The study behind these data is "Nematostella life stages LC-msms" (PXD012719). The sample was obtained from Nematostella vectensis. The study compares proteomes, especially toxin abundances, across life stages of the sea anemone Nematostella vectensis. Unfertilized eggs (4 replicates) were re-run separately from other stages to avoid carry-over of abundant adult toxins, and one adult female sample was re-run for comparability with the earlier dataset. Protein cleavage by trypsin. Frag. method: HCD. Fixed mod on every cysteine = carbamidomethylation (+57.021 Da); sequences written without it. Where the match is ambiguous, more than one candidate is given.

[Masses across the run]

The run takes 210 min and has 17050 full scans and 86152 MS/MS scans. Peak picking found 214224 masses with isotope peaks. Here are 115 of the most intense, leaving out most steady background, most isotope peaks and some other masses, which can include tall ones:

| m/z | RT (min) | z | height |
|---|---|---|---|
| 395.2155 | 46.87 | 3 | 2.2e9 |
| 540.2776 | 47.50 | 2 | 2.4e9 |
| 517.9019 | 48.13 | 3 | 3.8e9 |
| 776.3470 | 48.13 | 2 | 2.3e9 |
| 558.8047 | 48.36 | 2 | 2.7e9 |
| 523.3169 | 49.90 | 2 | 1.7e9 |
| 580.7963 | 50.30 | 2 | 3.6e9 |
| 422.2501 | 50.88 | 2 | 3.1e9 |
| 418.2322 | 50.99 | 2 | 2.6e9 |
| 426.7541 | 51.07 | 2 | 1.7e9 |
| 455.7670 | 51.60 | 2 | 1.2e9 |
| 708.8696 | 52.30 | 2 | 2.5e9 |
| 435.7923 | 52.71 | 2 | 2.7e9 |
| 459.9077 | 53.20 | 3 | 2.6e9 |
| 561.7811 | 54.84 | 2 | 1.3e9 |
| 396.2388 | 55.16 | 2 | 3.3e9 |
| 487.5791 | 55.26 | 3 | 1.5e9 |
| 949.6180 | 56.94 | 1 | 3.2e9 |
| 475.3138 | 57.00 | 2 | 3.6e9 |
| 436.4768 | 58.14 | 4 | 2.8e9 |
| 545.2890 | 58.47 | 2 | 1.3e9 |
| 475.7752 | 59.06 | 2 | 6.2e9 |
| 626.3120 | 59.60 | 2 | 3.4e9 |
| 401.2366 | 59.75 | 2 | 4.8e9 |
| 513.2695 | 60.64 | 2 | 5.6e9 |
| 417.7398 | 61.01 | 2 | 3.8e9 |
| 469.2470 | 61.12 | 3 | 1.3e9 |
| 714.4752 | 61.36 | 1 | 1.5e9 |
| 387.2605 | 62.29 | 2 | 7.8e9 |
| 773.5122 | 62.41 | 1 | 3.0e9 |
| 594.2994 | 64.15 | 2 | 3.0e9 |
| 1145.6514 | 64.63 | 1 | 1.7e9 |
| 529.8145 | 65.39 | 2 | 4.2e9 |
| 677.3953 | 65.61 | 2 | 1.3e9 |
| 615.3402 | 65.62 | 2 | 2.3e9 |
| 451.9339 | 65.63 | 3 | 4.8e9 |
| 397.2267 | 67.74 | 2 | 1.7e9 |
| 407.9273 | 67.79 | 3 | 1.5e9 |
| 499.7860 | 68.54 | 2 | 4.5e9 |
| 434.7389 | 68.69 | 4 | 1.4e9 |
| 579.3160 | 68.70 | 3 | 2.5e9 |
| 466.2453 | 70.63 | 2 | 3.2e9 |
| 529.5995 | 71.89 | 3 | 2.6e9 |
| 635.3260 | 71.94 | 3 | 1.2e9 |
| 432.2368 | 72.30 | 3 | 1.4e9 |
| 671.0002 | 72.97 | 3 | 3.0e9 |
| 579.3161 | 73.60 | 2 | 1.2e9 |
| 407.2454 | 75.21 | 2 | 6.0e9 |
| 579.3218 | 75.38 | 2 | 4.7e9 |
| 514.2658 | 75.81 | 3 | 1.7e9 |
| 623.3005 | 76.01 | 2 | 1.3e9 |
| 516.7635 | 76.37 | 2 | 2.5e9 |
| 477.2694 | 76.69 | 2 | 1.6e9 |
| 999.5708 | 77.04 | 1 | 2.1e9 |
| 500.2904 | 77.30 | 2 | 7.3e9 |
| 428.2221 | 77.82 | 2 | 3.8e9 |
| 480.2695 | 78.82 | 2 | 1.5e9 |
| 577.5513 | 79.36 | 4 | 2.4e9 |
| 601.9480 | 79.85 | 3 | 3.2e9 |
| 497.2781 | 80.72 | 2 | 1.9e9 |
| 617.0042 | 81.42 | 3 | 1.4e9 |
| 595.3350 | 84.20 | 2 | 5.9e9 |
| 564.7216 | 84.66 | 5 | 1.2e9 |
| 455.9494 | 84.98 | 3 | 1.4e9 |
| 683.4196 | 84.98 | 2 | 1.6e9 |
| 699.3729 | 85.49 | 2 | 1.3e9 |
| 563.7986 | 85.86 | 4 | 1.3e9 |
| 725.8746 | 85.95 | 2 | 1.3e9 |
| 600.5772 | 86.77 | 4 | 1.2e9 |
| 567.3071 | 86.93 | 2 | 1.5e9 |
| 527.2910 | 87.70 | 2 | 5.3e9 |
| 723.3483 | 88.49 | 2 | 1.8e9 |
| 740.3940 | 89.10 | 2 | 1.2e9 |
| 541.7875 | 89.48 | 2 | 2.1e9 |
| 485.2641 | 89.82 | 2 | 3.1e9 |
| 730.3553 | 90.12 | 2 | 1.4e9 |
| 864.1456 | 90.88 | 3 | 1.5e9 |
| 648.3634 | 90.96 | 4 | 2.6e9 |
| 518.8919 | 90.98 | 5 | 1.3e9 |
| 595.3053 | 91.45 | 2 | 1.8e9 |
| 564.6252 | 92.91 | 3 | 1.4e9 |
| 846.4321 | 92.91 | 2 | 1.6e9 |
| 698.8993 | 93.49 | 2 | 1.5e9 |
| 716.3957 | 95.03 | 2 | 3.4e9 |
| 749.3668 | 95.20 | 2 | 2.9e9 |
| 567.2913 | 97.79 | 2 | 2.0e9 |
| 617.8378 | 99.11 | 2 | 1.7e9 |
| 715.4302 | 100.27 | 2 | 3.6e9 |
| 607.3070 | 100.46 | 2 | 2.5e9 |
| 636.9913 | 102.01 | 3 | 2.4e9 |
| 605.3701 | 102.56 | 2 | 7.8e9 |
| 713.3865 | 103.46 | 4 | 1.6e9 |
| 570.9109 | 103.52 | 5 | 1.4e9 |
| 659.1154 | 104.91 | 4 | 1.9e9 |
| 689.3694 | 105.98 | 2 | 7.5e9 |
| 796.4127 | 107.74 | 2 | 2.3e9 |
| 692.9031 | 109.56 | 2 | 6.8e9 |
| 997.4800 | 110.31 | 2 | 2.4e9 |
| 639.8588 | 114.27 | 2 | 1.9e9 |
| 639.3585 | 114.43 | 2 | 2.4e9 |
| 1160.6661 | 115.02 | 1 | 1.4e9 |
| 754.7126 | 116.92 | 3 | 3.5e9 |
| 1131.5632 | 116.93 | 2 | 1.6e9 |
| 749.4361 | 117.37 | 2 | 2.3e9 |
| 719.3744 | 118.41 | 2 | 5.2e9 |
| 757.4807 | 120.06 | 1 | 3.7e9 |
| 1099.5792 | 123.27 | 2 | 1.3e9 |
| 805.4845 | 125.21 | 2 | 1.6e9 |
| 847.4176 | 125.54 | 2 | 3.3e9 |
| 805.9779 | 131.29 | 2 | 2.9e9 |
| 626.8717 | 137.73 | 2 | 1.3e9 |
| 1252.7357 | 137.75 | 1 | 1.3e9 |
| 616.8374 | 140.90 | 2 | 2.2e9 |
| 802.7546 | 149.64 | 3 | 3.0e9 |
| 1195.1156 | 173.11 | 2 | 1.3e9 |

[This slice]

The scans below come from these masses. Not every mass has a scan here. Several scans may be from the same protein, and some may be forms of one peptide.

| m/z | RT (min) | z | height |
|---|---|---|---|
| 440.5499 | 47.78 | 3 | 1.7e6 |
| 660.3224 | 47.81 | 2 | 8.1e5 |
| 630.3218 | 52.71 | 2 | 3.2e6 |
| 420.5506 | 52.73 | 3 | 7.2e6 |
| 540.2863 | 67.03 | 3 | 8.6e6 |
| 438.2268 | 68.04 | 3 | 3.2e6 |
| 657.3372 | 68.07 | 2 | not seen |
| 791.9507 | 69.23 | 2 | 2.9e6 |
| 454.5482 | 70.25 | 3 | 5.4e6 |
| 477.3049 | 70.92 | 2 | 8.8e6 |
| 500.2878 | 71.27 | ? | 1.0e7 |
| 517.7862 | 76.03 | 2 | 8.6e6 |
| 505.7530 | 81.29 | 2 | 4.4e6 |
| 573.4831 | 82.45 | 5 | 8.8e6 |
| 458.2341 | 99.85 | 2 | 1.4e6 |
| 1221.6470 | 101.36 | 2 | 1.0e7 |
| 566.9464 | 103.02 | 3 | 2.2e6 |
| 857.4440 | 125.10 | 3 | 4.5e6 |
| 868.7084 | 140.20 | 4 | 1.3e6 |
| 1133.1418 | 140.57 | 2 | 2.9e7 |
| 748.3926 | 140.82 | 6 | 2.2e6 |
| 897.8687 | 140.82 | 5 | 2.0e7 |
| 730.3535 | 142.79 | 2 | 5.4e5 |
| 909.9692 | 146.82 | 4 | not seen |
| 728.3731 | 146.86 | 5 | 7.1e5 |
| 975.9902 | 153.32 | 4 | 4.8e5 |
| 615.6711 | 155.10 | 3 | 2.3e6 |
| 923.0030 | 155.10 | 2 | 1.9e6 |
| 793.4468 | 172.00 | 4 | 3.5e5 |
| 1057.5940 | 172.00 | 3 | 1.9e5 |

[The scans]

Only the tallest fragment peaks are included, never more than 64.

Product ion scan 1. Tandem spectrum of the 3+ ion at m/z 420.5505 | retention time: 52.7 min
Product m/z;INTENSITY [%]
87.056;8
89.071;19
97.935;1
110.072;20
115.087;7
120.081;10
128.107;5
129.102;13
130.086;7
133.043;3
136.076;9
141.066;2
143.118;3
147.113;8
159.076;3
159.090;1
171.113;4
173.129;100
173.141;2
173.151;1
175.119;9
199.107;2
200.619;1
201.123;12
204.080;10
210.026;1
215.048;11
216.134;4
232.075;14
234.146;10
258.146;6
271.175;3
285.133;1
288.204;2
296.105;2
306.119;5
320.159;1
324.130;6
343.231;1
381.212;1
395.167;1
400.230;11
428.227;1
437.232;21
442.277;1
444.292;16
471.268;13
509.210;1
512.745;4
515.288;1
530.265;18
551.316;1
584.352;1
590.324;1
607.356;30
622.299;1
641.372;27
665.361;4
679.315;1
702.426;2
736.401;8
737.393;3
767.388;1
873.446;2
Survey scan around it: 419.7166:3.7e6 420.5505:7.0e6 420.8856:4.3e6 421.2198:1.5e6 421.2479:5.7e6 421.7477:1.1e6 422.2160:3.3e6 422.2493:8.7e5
Peptide call: SLGEHANIGFSK (confident)
Protein: phenylalanine--tRNA ligase (NEMVEDRAFT_v1g172762, A7SP79)
Peak identities:
y1	147.113
y2	234.146
y3	381.212
y5	551.316
y6	665.361
y7	736.401
y8	873.446
y8(2+)	437.232
y10(2+)	530.265
b2	201.123
b3	258.146
y1-H2O	129.102
y1-NH3	130.086
y2-H2O	216.134
y8-H2O(2+)	428.227
a2	173.129
int(LG-CO)	143.118
int(LG)	171.113
int(GEH-H2O)	306.119
int(GEH)	324.130
int(GEHA)	395.167
imm(N)	87.056
imm(H)	110.072
imm(F)	120.081

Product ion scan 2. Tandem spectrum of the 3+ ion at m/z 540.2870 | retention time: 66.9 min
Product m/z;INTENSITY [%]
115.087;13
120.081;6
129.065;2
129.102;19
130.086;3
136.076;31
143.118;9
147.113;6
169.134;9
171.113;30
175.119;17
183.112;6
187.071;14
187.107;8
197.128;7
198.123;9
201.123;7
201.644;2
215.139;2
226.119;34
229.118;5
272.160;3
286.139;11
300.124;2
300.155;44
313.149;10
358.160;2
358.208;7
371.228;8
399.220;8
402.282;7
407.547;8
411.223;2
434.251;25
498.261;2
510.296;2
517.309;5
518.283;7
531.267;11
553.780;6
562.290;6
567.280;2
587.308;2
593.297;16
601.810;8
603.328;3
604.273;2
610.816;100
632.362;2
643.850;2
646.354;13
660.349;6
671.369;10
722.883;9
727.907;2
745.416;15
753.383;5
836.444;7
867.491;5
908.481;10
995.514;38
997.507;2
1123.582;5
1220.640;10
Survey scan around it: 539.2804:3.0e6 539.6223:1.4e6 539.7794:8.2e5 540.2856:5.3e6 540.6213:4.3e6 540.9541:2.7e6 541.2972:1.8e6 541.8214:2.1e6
Peptide call: LGEVPQSYVEDVKR (confident)
Protein: phenylalanine--tRNA ligase (NEMVEDRAFT_v1g172762, A7SP79)
Peak identities:
y1	175.119
y3	402.282
y3(2+)	201.644
y4	517.309
y5	646.354
y6	745.416
y7	908.481
y8	995.514
y8(2+)	498.261
y9	1123.582
y9(2+)	562.290
y10	1220.640
y10(2+)	610.816
y11(2+)	660.349
y13(2+)	753.383
b2	171.113
b3	300.155
b4	399.220
y9-NH3(2+)	553.780
y10-H2O(2+)	601.810
a2	143.118
a3	272.160
a4	371.228
int(VP-CO)	169.134
int(GE)	187.071
int(VP)	197.128
int(PQ-CO)	198.123
int(EV-CO)	201.123
int(PQ)	226.119
int(EV)	229.118
int(GEV)	286.139
int(PQS)	313.149
imm(Y)	136.076

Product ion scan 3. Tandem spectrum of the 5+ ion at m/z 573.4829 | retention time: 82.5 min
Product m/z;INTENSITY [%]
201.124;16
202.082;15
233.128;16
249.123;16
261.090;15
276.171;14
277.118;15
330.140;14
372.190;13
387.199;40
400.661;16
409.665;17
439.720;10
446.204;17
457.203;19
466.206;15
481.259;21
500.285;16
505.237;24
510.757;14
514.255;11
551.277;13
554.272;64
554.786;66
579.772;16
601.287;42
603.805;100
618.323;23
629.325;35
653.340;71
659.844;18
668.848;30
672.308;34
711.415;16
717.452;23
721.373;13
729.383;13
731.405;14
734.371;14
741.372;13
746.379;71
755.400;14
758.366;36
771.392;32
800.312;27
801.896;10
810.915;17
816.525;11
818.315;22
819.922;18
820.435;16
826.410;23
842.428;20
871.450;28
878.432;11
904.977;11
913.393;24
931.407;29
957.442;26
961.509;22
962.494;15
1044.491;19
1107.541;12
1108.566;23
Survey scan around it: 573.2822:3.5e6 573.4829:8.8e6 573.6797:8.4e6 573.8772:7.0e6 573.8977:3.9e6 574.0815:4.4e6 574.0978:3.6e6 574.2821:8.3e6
Peptide call: FKPAYNPYTEPSMEVFSYHEGLKK with an M+1 precursor (probable)
Protein: phenylalanine--tRNA ligase (NEMVEDRAFT_v1g172762, A7SP79)
Peak identities:
y6	711.415
y8	961.509
y8(2+)	481.259
y11(2+)	668.848
y12(2+)	734.371
y14(2+)	826.410
y14(3+)	551.277
b2	276.171
b6	721.373
y11-H2O(2+)	659.844

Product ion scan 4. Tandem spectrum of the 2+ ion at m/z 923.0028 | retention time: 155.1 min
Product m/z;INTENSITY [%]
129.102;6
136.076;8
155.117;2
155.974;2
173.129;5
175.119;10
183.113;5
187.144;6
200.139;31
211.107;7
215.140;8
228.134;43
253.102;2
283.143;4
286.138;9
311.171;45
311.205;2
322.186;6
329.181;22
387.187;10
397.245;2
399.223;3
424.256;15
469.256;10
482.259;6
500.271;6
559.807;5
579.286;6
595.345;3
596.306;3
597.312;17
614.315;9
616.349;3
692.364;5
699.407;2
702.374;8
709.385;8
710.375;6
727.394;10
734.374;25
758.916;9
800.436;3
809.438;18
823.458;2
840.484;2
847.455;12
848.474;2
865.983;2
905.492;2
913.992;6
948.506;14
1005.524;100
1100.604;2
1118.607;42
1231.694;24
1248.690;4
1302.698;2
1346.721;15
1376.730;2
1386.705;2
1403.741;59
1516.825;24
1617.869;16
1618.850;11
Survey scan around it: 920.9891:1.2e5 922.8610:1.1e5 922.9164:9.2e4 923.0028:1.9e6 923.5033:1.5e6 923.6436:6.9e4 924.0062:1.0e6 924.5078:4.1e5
Peptide call: NLTLGDLIGTLHQFFR (confident)
Protein: phenylalanine--tRNA ligase (NEMVEDRAFT_v1g172762, A7SP79)
Peak identities:
y1	175.119
y2	322.186
y3	469.256
y4	597.312
y5	734.374
y6	847.455
y7	948.506
y8	1005.524
y9	1118.607
y9(2+)	559.807
y10	1231.694
y10(2+)	616.349
y11	1346.721
y12	1403.741
y12(2+)	702.374
y13	1516.825
y13(2+)	758.916
y14	1617.869
y14(2+)	809.438
y15(2+)	865.983
b2	228.134
b3	329.181
b6	614.315
b7	727.394
b8	840.484
b12	1248.690
y9-H2O	1100.604
y12-NH3	1386.705
y14-H2O(2+)	800.436
b2-NH3	211.107
b3-H2O	311.171
b4-H2O	424.256
b5-NH3	482.259
b6-H2O	596.306
b7-H2O	709.385
b7-NH3	710.375
b8-NH3	823.458
a2	200.139
a7	699.407
precursor-H2O(2+)	913.992
int(LT-CO)	187.144
int(LT)	215.140
int(LGD)	286.138
int(TLGD)	387.187
int(LGDL)	399.223

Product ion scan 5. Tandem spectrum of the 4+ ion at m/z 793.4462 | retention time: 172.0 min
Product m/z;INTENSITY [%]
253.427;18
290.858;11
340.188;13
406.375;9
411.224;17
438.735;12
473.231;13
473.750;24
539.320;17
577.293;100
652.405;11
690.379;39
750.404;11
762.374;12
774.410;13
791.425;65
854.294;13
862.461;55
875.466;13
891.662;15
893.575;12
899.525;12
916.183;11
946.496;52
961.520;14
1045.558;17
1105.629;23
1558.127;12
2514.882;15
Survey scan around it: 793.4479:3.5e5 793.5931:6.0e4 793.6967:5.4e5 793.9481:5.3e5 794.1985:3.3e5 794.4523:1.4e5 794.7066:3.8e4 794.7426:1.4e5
Peptide call: EHLGDPLLAVLESAILKPIEAVATLSQNTK (probable)
Protein: Prominin-like protein (NEMVEDRAFT_v1g209704, A7SBH1)
Peak identities:
y5	577.293
y6	690.379
y7	791.425
y8	862.461
y9	961.520
b7	762.374
b8	875.466
b9	946.496
b9(2+)	473.750
b10	1045.558
b21(2+)	1105.629
y4-NH3	473.231
y7-NH3	774.410
int(PIE)	340.188
int(PIEA)	411.224

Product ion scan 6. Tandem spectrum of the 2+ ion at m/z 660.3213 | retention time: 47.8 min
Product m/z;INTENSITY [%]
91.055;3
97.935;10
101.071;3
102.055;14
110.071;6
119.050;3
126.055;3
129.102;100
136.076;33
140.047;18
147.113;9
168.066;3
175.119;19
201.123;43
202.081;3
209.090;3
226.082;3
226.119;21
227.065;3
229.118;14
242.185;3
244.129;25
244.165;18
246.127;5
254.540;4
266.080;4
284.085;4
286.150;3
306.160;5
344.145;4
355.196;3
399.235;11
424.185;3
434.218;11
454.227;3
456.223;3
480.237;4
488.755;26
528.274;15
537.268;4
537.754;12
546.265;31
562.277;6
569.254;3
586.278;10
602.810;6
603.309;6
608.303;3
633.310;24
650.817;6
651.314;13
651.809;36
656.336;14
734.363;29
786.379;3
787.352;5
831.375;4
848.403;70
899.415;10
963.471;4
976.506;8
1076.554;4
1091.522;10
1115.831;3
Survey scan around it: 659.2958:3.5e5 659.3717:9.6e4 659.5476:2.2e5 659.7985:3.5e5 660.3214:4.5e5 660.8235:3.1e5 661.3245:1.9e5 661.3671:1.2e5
Peptide call: DLDKNTAQQMR (confident)
Protein: Prominin-like protein (NEMVEDRAFT_v1g209704, A7SBH1)
Peak identities:
y1	175.119
y2	306.160
y3	434.218
y4	562.277
y5	633.310
y6	734.363
y7	848.403
y8	976.506
y8(2+)	488.755
y9	1091.522
y9(2+)	546.265
y10(2+)	602.810
b2	229.118
b3	344.145
b5	586.278
y7-NH3	831.375
y8-NH3(2+)	480.237
y9-H2O(2+)	537.268
y9-NH3(2+)	537.754
b4-H2O	454.227
b5-NH3	569.254
a2	201.123
precursor-H2O(2+)	651.314
precursor-NH3(2+)	651.809
int(DK)	244.129
imm(Q)	101.071
y10(2+)+i	603.309

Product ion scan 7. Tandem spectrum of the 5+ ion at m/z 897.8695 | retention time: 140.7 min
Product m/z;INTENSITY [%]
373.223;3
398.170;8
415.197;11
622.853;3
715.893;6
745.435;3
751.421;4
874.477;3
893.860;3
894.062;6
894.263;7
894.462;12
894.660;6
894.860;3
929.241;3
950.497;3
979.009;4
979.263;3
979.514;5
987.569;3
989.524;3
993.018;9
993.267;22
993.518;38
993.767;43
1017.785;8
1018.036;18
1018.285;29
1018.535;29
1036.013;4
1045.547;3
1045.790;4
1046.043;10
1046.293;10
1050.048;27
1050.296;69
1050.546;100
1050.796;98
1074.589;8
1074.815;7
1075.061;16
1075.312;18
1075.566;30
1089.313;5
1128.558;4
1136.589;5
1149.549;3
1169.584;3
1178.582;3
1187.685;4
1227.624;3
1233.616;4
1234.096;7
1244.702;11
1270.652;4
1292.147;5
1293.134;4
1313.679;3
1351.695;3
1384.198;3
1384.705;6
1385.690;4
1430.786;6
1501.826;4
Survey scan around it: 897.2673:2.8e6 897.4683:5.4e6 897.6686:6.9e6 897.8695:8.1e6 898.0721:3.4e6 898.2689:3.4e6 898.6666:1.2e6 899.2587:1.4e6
Peptide call: WVEVGNSGVFRPEMLRPMGLPDDVSVIAWGLSLERPTMIK with an M+3 precursor (probable)
Protein: phenylalanine--tRNA ligase (NEMVEDRAFT_v1g172762, A7SP79)
Peak identities:
y6	745.435
y6(2+)	373.223
y7	874.477
y8	987.569
y9	1074.589
y10	1187.685
y11	1244.702
y11(2+)	622.853
y12	1430.786
y12(2+)	715.893
y13	1501.826
y13(2+)	751.421
y30(3+)	1136.589
b3	415.197
b20(2+)	1128.558
b23(2+)	1292.147
precursor-NH3(5+)	893.860
precursor-NH3(5+)+i	894.062
precursor-NH3(5+)+2i	894.263
precursor-NH3(5+)+3i	894.462

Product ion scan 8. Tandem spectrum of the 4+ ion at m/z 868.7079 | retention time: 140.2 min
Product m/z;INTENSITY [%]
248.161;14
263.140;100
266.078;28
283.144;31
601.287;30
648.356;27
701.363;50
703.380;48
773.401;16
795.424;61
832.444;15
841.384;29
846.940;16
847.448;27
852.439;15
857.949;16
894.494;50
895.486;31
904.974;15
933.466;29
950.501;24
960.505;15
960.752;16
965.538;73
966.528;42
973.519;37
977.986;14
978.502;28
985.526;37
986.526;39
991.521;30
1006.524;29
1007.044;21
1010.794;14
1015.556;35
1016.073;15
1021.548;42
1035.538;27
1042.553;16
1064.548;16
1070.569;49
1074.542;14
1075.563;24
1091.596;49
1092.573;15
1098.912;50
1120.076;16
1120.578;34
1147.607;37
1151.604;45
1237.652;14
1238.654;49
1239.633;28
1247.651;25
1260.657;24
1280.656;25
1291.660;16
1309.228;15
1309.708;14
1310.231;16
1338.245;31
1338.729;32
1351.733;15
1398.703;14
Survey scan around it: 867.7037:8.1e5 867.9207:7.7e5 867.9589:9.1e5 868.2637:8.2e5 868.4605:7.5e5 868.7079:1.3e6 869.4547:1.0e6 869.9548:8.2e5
Peptide call: VYFSGNEGPLLLLLHGGGHSALSWAVFTEAVTK with an M+1 precursor (likely); VYFSGN[Deamidated]EGPLLLLLHGGGHSALSWAVFTEAVTK (unlikely)
The extra dalton could be deamidation or an isotope peak.
Protein: Protein phosphatase methylesterase 1 (NEMVEDRAFT_v1g185277, A7S3L3)
Peak identities (best match):
y2	248.161
y6	648.356
y7	795.424
y8	894.494
y9	965.538
y10	1151.604
y11	1238.654
y12	1351.733
y16(2+)	852.439
y19(2+)	977.986
y22(2+)	1147.607
y25(2+)	1309.228
b2	263.140
y13-NH3(2+)	703.380
b16-NH3(2+)	847.448
b25-NH3(2+)	1280.656

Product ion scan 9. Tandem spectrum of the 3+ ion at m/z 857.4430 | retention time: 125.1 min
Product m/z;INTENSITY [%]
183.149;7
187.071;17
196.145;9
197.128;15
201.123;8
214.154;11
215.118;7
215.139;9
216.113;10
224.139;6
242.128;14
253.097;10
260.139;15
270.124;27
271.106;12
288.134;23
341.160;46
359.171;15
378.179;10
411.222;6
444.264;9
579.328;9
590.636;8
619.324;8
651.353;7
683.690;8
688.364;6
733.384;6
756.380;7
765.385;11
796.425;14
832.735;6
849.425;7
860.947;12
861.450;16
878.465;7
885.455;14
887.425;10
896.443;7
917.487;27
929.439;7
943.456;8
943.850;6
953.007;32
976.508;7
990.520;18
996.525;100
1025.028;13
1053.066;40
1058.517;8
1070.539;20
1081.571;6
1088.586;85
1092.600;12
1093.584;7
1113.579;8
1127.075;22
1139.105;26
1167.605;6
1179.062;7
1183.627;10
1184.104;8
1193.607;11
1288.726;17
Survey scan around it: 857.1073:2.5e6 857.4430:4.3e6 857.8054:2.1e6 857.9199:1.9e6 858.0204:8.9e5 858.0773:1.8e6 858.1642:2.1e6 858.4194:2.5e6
Peptide call: DLIGHKVDLDMVYRNPICLLEG (probable)
Protein: phenylalanine--tRNA ligase (NEMVEDRAFT_v1g172762, A7SP79)
Peak identities:
b8	878.465
b11(2+)	619.324
b15(2+)	885.455
b17(2+)	990.520
b18(2+)	1070.539
b19(2+)	1127.075
b20(2+)	1183.627
y2-H2O	187.071
b8-NH3	861.450
b10-H2O	1088.586
a2	201.123

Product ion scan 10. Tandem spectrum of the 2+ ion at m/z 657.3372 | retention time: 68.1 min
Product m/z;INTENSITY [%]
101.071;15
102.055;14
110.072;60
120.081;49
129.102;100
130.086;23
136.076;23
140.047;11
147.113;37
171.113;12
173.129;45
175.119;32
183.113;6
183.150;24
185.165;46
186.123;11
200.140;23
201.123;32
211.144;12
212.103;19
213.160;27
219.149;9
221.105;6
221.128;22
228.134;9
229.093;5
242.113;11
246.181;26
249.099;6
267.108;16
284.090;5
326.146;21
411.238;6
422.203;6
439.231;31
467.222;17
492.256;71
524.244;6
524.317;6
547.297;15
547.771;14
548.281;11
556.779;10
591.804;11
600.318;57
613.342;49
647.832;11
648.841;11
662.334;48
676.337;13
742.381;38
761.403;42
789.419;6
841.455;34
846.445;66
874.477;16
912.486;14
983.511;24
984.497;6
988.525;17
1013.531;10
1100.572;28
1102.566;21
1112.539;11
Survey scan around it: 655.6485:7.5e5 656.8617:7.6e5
Peptide call: SLEHGIEWSVR with an M+1 precursor (confident)
Protein: Protein phosphatase methylesterase 1 (NEMVEDRAFT_v1g185277, A7S3L3)
Peak identities:
y1	175.119
y4	547.297
y5	676.337
y6	789.419
y7	846.445
y8	983.511
y8(2+)	492.256
y9	1112.539
y9(2+)	556.779
b2	201.123
b4	467.222
b5	524.244
y9-H2O(2+)	547.771
b2-H2O	183.113
a2	173.129
a4	439.231
precursor-H2O(2+)	647.832
imm(E)	102.055
imm(H)	110.072

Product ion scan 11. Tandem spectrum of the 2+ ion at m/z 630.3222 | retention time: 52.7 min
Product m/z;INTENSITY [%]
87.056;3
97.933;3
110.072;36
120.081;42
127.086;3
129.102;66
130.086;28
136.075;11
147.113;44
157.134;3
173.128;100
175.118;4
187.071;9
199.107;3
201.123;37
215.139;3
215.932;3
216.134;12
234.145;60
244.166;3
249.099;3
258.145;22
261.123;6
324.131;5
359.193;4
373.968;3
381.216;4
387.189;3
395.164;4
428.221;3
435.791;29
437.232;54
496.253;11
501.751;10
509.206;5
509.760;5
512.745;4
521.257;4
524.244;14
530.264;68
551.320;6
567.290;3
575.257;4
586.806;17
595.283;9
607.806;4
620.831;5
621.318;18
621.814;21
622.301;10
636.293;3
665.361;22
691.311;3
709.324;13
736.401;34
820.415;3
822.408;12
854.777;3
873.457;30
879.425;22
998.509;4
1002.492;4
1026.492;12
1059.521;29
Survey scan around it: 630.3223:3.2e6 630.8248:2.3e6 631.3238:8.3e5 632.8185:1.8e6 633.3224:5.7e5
The same neutral mass as scan 1, in a different charge state and at about the same time. Shared peaks include that scan's y2, y3, y5, y6, y7, y8, y8(2+) and y10(2+).
Peptide call: SLGEHANIGFSK (confident)
Protein: phenylalanine--tRNA ligase (NEMVEDRAFT_v1g172762, A7SP79)
Peak identities:
y1	147.113
y2	234.145
y3	381.216
y5	551.320
y6	665.361
y7	736.401
y8	873.457
y8(2+)	437.232
y9	1002.492
y9(2+)	501.751
y10	1059.521
y10(2+)	530.264
y11(2+)	586.806
b2	201.123
b3	258.145
b4	387.189
b5	524.244
b6	595.283
b7	709.324
b8	822.408
b9	879.425
b10	1026.492
y1-H2O	129.102
y1-NH3	130.086
y2-H2O	216.134
y8-H2O(2+)	428.221
y10-H2O(2+)	521.257
b7-H2O	691.311
a2	173.128
a4	359.193
a5	496.253
a6	567.290
a10	998.509
precursor-H2O(2+)	621.318
precursor-NH3(2+)	621.814
int(GE)	187.071
int(GEH)	324.131
int(GEHA)	395.164
imm(N)	87.056
imm(H)	110.072
imm(F)	120.081

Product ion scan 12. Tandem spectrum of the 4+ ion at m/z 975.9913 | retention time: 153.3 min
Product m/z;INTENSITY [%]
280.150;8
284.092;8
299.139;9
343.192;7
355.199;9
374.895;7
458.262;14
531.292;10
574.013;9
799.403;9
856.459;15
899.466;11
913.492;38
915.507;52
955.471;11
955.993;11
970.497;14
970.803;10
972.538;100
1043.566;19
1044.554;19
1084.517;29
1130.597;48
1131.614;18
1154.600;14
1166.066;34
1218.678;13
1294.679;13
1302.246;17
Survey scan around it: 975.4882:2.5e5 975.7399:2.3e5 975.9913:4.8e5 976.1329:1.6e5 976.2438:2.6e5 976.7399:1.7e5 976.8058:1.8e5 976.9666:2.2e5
Peptide call: AIGGDLSNAAVNALNEAEKAEQYLYYSAGPDIATTVAK with an M+2 precursor (possible); AIGGDLSNAAVN[Deamidated]ALNEAEKAEQYLYYSAGPDIATTVAK with an M+1 precursor (unlikely); AIGGDLSNAAVNALN[Deamidated]EAEKAEQYLYYSAGPDIATTVAK with an M+1 precursor (unlikely); AIGGDLSN[Deamidated]AAVNALNEAEKAEQYLYYSAGPDIATTVAK with an M+1 precursor (unlikely)
The extra dalton could be deamidation or an isotope peak.
Protein: Prominin-like protein (NEMVEDRAFT_v1g209704, A7SBH1), if the peptide is right
Peak identities (best match):
y9	915.507
y9(2+)	458.262
y10	972.538
y11	1043.566
y12	1130.597
b9	799.403
b13	1154.600
b20(2+)	955.471

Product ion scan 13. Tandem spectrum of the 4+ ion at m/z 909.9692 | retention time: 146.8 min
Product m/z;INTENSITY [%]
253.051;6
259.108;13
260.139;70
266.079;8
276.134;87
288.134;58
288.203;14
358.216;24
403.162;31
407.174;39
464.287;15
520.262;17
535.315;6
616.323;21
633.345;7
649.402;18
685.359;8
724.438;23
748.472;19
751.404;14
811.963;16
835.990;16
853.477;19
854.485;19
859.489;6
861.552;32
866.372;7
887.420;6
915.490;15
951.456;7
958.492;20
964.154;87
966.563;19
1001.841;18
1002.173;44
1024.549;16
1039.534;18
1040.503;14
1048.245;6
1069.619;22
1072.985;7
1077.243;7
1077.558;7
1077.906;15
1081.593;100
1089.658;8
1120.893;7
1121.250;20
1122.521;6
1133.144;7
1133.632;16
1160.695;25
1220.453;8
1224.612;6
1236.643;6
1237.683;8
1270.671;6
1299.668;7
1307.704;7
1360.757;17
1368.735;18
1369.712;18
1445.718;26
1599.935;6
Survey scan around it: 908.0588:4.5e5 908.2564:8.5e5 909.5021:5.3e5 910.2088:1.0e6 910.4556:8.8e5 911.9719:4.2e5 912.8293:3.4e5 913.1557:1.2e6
Peptide call: FQMILLPQCGHCVHEDAPDKVAEVIVTFLLR with an M+1 precursor (probable)
Protein: Protein phosphatase methylesterase 1 (NEMVEDRAFT_v1g185277, A7S3L3)
Peak identities:
y2	288.203
y5	649.402
y6	748.472
y7	861.552
y9	1089.658
y10	1160.695
y14	1599.935
y15(2+)	835.990
y25(2+)	1445.718
y25(3+)	964.154
y26(3+)	1001.841
y27(3+)	1039.534
y28(3+)	1077.243
y29(3+)	1120.893
b2	276.134
b3	407.174
b4	520.262
b5	633.345
b2-NH3	259.108
b5-NH3	616.323
int(MIL)	358.216
y26(3+)+i	1002.173

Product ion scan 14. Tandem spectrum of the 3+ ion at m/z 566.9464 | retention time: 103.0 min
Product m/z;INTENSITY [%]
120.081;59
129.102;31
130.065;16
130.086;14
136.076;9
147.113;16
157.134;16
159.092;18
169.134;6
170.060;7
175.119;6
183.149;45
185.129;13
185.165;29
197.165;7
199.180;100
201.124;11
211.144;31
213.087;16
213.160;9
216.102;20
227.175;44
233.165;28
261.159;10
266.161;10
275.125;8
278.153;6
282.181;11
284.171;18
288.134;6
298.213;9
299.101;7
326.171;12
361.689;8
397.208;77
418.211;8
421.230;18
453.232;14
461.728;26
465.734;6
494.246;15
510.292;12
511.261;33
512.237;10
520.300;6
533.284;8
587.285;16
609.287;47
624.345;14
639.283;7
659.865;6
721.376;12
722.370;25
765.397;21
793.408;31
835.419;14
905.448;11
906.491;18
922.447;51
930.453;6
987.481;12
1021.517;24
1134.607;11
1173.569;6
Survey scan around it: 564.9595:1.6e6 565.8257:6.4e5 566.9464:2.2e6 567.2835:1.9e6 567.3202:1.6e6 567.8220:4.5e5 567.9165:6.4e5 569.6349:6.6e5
Peptide call: WEPLWGPYHMLNR (probable)
Protein: Uncharacterized protein (NEMVEDRAFT_v1g212706, A7SIA6)
Peak identities:
y1	175.119
y4	533.284
y7	930.453
y7(2+)	465.734
y8	987.481
y8(2+)	494.246
y9	1173.569
y9(2+)	587.285
a2	288.134
imm(Y)	136.076
imm(W)	159.092

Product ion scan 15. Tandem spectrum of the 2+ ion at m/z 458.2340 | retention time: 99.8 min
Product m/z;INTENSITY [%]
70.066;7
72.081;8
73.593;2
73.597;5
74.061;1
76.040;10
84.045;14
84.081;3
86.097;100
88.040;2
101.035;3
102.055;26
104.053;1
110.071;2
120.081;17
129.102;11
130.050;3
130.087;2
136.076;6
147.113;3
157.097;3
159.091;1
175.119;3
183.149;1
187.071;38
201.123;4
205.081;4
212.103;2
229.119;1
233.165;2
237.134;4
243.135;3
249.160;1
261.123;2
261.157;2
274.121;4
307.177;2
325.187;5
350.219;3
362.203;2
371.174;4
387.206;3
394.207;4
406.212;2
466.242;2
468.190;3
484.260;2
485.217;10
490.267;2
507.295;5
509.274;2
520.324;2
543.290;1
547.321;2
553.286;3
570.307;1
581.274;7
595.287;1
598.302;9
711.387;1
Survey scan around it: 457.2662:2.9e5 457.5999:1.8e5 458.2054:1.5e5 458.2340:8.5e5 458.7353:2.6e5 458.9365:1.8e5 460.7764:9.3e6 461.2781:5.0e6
Peptide call: NPICLLEG (confident)
Protein: phenylalanine--tRNA ligase (NEMVEDRAFT_v1g172762, A7SP79)
Peak identities:
y1	76.040
y2	205.081
b2	212.103
b3	325.187
b4	485.217
b5	598.302
b6	711.387
y2-H2O	187.071
b3-H2O	307.177
b4-NH3	468.190
b5-NH3	581.274
a5	570.307
int(LE)	243.135
int(IC)	274.121
int(PIC)	371.174
int(ICL)	387.206
int(PICL)	484.260
imm(P)	70.066
imm(E-H2O)	84.045
imm(L/I)	86.097
imm(E)	102.055

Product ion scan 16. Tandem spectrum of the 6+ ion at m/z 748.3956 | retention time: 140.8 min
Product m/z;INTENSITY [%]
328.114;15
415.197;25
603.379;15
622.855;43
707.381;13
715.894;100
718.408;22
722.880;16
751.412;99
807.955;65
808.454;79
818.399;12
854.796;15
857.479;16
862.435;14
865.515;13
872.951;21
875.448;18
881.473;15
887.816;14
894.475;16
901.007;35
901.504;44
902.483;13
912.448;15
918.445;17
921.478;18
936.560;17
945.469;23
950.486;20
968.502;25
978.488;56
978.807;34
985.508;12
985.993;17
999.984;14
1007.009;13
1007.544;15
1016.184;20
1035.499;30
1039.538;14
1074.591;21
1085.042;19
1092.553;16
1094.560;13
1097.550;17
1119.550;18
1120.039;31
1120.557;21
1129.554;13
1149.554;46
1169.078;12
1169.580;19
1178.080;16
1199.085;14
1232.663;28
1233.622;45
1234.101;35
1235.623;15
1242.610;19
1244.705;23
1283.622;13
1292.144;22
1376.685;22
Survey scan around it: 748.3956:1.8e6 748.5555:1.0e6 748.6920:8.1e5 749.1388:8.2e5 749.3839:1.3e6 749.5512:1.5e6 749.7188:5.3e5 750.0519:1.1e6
Peptide call: WVEVGNSGVFRPEMLRPMGLPDDVSVIAWGLSLERPTMIK with an M+3 precursor (possible)
Protein: phenylalanine--tRNA ligase (NEMVEDRAFT_v1g172762, A7SP79), if the peptide is right
Peak identities:
y9	1074.591
y11	1244.705
y11(2+)	622.855
y12(2+)	715.894
y13(2+)	751.412
y14(2+)	807.955
y15(2+)	857.479
y16(2+)	901.007
b3	415.197
y12-NH3(2+)	707.381
b23-NH3(2+)	1283.622
int(PDD)	328.114
y14(2+)+i	808.454
y16(2+)+i	901.504

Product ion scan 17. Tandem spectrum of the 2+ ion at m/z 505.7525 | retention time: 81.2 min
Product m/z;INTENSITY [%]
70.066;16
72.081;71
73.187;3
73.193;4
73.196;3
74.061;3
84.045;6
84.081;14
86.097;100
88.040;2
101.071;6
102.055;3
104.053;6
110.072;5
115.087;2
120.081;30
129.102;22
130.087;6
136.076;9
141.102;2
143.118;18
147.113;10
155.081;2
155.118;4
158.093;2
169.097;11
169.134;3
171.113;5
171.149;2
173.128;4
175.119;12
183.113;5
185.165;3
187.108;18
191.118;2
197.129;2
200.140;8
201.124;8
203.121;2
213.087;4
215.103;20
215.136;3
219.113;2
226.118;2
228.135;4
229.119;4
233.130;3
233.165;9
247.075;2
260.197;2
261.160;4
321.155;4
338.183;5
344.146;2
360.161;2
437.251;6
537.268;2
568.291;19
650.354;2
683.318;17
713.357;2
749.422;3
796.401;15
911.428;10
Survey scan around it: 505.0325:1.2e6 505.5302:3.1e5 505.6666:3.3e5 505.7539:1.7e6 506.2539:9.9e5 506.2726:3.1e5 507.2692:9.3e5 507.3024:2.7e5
Peptide call: VDLDMVYR (confident)
Protein: phenylalanine--tRNA ligase (NEMVEDRAFT_v1g172762, A7SP79)
Peak identities:
y1	175.119
y2	338.183
y3	437.251
y4	568.291
y5	683.318
y6	796.401
y7	911.428
b2	215.103
y1-NH3	158.093
y2-NH3	321.155
a2	187.108
int(DL-CO)	201.124
int(DL)	229.119
int(DM)	247.075
int(DLD)	344.146
int(LDM)	360.161
imm(V)	72.081
imm(L/I)	86.097
imm(D)	88.040
imm(M)	104.053
imm(Y)	136.076

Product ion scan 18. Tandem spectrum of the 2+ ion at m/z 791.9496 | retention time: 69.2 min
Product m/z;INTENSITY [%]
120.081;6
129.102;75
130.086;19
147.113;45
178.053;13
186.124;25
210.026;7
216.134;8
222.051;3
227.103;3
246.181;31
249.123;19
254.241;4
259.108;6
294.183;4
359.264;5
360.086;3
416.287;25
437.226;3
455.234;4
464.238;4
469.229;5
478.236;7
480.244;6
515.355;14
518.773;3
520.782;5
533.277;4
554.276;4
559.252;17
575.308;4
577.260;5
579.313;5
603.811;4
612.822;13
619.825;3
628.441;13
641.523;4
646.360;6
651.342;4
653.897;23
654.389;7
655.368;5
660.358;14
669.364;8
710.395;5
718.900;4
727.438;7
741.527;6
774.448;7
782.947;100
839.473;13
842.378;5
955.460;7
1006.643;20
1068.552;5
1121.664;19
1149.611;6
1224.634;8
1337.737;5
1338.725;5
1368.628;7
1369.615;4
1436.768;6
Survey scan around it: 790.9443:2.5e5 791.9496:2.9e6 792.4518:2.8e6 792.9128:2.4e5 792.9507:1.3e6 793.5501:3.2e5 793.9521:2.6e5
Peptide call: EFGKDHQIIVGLVK (confident)
Protein: phenylalanine--tRNA ligase (NEMVEDRAFT_v1g172762, A7SP79)
Peak identities:
y1	147.113
y2	246.181
y3	359.264
y4	416.287
y5	515.355
y6	628.441
y7	741.527
y9	1006.643
y10	1121.664
y12(2+)	653.897
y13(2+)	727.438
b5	577.260
b7	842.378
b8	955.460
b8(2+)	478.236
b9	1068.552
b11	1224.634
b11(2+)	612.822
b12	1337.737
b12(2+)	669.364
b13(2+)	718.900
y1-H2O	129.102
y1-NH3	130.086
b2-H2O	259.108
b5-H2O	559.252
b8-H2O(2+)	469.229
b10-H2O	1149.611
b10-H2O(2+)	575.308
b11-H2O(2+)	603.811
b12-H2O(2+)	660.358
b13-NH3(2+)	710.395
a2	249.123
precursor-H2O(2+)	782.947
int(GK)	186.124
imm(F)	120.081

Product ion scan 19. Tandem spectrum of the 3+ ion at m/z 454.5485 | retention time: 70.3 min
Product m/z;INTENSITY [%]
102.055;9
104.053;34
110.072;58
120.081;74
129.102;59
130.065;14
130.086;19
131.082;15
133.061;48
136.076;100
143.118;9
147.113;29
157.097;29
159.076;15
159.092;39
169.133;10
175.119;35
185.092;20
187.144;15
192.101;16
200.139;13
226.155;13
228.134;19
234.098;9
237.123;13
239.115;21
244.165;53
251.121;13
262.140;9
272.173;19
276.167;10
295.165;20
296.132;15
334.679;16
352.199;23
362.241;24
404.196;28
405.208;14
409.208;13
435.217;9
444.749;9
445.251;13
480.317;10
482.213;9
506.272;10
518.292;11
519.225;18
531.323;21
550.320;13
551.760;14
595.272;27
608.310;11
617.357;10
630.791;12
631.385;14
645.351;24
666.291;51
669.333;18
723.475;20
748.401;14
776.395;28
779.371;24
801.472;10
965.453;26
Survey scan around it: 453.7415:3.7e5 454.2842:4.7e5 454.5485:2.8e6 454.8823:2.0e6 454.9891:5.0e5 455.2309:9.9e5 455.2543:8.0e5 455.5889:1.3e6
Peptide call: TGTHWIFDCPK (confident)
Protein: N.vectensis toxin 4 (A0A5J6K6K4)
Peak identities:
y1	147.113
y2	244.165
y3	404.196
y4	519.225
y5	666.291
y6	779.371
y7	965.453
y8(2+)	551.760
y10(2+)	630.791
b2	159.076
y1-H2O	129.102
y1-NH3	130.086
y2-H2O	226.155
a2	131.082
int(GTHW)	482.213
imm(H)	110.072
imm(F)	120.081
imm(W)	159.092
Further peaks fit a co-eluting peptide: THLPGYVADFDK [z=3] - b2 239.115, y2 262.140, b3 352.199, y3 409.208, b5 506.272, y5 595.272, b6 669.333

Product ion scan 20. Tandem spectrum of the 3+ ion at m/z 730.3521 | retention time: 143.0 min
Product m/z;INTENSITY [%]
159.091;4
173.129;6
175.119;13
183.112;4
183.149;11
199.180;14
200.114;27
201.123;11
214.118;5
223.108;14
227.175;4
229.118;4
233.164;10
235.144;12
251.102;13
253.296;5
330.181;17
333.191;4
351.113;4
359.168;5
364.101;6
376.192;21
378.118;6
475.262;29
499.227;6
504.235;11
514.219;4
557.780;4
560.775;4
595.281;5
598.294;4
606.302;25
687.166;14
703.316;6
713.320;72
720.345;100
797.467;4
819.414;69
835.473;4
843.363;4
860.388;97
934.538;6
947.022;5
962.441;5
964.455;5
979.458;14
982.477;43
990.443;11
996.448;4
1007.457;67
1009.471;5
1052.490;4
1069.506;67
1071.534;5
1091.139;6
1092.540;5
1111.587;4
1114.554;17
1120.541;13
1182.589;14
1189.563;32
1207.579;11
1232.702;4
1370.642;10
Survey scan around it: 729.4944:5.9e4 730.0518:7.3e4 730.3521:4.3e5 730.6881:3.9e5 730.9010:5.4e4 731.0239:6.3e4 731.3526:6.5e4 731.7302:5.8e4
Peptide call: not identified

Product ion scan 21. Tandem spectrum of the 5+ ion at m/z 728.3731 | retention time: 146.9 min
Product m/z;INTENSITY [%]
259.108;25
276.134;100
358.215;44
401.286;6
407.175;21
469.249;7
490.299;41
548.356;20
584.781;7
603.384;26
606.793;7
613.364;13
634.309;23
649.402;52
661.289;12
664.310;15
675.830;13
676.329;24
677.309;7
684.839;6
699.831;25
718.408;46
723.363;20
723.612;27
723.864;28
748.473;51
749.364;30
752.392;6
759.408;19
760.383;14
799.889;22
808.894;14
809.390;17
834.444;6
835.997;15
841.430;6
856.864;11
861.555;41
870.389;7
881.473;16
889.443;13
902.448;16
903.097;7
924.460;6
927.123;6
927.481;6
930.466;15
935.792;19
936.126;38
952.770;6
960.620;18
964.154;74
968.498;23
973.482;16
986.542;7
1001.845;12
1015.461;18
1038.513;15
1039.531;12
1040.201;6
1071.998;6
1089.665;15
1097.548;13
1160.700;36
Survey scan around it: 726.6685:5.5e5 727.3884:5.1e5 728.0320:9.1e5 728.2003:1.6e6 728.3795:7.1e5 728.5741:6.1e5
Peptide call: FQMILLPQ[Deamidated]CGHCVHEDAPDKVAEVIVTFLLR with an M+1 precursor (possible); FQMILLPQCGHCVHEDAPDKVAEVIVTFLLR with an M+2 precursor (possible)
The extra dalton could be deamidation or an isotope peak.
Protein: Protein phosphatase methylesterase 1 (NEMVEDRAFT_v1g185277, A7S3L3)
Peak identities (best match):
y3	401.286
y4	548.356
y5	649.402
y6	748.473
y7	861.555
y8	960.620
y9	1089.665
y10	1160.700
y15(2+)	835.997
b2	276.134
b3	407.175
b2-NH3	259.108
int(MIL)	358.215

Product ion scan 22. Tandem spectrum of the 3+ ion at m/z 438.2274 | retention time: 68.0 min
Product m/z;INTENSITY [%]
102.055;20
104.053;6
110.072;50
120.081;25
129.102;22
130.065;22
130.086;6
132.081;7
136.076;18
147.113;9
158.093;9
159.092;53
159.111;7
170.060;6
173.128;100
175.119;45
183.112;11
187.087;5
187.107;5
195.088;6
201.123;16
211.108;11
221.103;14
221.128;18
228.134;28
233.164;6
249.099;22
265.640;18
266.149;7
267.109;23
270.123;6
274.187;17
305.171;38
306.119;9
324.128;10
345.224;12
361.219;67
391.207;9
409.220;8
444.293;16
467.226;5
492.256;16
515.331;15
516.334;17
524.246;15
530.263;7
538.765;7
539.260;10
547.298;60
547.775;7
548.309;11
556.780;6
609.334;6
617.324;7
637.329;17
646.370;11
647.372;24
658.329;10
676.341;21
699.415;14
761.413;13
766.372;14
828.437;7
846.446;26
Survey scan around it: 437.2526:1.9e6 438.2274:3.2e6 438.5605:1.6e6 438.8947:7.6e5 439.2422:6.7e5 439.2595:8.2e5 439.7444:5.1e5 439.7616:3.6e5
Peptide call: SLEHGIEWSVR (confident)
Protein: Protein phosphatase methylesterase 1 (NEMVEDRAFT_v1g185277, A7S3L3)
Peak identities:
y1	175.119
y2	274.187
y3	361.219
y4	547.298
y5	676.341
y7	846.446
y8(2+)	492.256
y9(2+)	556.780
b2	201.123
b4	467.226
b5	524.246
b6	637.329
b7	766.372
y1-NH3	158.093
y4-NH3(2+)	265.640
y5-H2O	658.329
y7-H2O	828.437
y9-H2O(2+)	547.775
b2-H2O	183.112
a2	173.128
a6	609.334
int(SV-CO)	159.111
int(SV)	187.107
int(HG)	195.088
int(EH-H2O)	249.099
int(EH)	267.109
int(EHG-H2O)	306.119
int(EHG)	324.128
imm(E)	102.055
imm(H)	110.072
imm(W)	159.092
Further peaks fit a co-eluting peptide: LNMAVGLR [z=2] - b2 228.134, y3 345.224, y4 444.293, y5 515.331, y6 646.370

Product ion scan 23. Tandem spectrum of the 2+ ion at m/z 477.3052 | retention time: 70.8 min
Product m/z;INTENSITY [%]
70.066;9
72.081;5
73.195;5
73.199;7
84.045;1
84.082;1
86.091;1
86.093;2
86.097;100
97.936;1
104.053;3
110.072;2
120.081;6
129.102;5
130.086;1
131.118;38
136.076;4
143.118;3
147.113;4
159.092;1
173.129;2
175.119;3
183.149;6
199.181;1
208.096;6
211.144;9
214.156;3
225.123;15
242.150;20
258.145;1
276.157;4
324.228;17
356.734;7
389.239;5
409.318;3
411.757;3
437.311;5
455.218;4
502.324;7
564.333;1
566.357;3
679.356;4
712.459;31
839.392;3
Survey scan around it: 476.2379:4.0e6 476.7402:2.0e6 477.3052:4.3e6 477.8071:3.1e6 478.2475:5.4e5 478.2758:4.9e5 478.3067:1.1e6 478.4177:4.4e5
Peptide call: LQPILIEK (confident)
Protein: Prefoldin subunit 5 (NEMVEDRAFT_v1g162962, A7RUT5)
Peak identities:
y1	147.113
y2	276.157
y3	389.239
y4	502.324
y6	712.459
y6(2+)	356.734
b2	242.150
y1-H2O	129.102
y1-NH3	130.086
y2-H2O	258.145
y7-H2O(2+)	411.757
b2-NH3	225.123
a2	214.156
int(PI-CO)	183.149
int(PI)	211.144
int(PIL)	324.228
int(PILI)	437.311
int(PILIE)	566.357
imm(P)	70.066
imm(E-H2O)	84.045
imm(K-NH3)	84.082
imm(L/I)	86.097

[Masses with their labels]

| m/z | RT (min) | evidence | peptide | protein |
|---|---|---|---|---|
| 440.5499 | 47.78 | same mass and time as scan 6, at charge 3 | DLDKNTAQQMR | Prominin-like protein (A7SBH1) |
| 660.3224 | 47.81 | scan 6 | DLDKNTAQQMR | Prominin-like protein (A7SBH1) |
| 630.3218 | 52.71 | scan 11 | SLGEHANIGFSK | phenylalanine--tRNA ligase (A7SP79) |
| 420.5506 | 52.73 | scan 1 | SLGEHANIGFSK | phenylalanine--tRNA ligase (A7SP79) |
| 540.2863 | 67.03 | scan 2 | LGEVPQSYVEDVKR | phenylalanine--tRNA ligase (A7SP79) |
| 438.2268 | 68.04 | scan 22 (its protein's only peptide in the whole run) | SLEHGIEWSVR | Protein phosphatase methylesterase 1 (A7S3L3) (rests on one peptide) |
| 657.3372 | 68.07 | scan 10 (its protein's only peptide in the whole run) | SLEHGIEWSVR with an M+1 precursor | Protein phosphatase methylesterase 1 (A7S3L3) (rests on one peptide) |
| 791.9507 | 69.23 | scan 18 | EFGKDHQIIVGLVK | phenylalanine--tRNA ligase (A7SP79) |
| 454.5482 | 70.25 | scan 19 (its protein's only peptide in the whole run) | TGTHWIFDCPK | N.vectensis toxin 4 (A0A5J6K6K4) (rests on one peptide) |
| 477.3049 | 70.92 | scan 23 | LQPILIEK | Prefoldin subunit 5 (A7RUT5) |
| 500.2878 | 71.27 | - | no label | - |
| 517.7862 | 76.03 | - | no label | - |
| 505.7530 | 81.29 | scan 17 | VDLDMVYR | phenylalanine--tRNA ligase (A7SP79) |
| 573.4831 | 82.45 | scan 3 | FKPAYNPYTEPSMEVFSYHEGLKK with an M+1 precursor | phenylalanine--tRNA ligase (A7SP79) |
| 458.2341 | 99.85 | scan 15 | NPICLLEG | phenylalanine--tRNA ligase (A7SP79) |
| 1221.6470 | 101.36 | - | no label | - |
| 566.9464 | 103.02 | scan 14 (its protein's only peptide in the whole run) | WEPLWGPYHMLNR | Uncharacterized protein (A7SIA6) (rests on one peptide) |
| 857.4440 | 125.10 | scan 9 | DLIGHKVDLDMVYRNPICLLEG | phenylalanine--tRNA ligase (A7SP79) |
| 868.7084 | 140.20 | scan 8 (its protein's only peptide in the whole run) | VYFSGNEGPLLLLLHGGGHSALSWAVFTEAVTK with an M+1 precursor (uncertain) | Protein phosphatase methylesterase 1 (A7S3L3) (rests on one peptide) |
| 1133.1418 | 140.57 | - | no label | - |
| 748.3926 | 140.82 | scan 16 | WVEVGNSGVFRPEMLRPMGLPDDVSVIAWGLSLERPTMIK with an M+3 precursor (uncertain) | phenylalanine--tRNA ligase (A7SP79), if the peptide is right |
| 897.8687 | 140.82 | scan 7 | WVEVGNSGVFRPEMLRPMGLPDDVSVIAWGLSLERPTMIK with an M+3 precursor | phenylalanine--tRNA ligase (A7SP79) |
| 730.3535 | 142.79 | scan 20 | no label | - |
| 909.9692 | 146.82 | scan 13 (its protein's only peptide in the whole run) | FQMILLPQCGHCVHEDAPDKVAEVIVTFLLR with an M+1 precursor | Protein phosphatase methylesterase 1 (A7S3L3) (rests on one peptide) |
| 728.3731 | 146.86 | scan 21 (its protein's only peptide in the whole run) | FQMILLPQ[Deamidated]CGHCVHEDAPDKVAEVIVTFLLR with an M+1 precursor (uncertain) | Protein phosphatase methylesterase 1 (A7S3L3) (rests on one peptide) |
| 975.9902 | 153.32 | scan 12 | AIGGDLSNAAVNALNEAEKAEQYLYYSAGPDIATTVAK with an M+2 precursor (only a guess) | Prominin-like protein (A7SBH1), if the peptide is right |
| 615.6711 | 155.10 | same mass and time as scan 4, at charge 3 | NLTLGDLIGTLHQFFR | phenylalanine--tRNA ligase (A7SP79) |
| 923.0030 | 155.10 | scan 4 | NLTLGDLIGTLHQFFR | phenylalanine--tRNA ligase (A7SP79) |
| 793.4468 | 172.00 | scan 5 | EHLGDPLLAVLESAILKPIEAVATLSQNTK | Prominin-like protein (A7SBH1) |
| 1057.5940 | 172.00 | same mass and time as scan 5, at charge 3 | EHLGDPLLAVLESAILKPIEAVATLSQNTK | Prominin-like protein (A7SBH1) |

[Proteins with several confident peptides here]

- Scans 1, 2, 3, 4, 7, 9, 11, 15, 17 and 18: 9 peptides of phenylalanine--tRNA ligase (NEMVEDRAFT_v1g172762, A7SP79). These scans cover residues 28-41, 95-106, 287-300, 383-398, 407-470 and 478-499 of its 499 residues. Scan 16 may belong here too.
- Scans 5 and 6: 2 peptides of Prominin-like protein (NEMVEDRAFT_v1g209704, A7SBH1). These scans cover residues 235-264 and 699-709 of its 894 residues. Scan 12 may belong here too.
- Scans 8, 10, 13, 21 and 22: 3 peptides of Protein phosphatase methylesterase 1 (NEMVEDRAFT_v1g185277, A7S3L3). These scans cover residues 64-96, 202-212 and 349-379 of its 396 residues.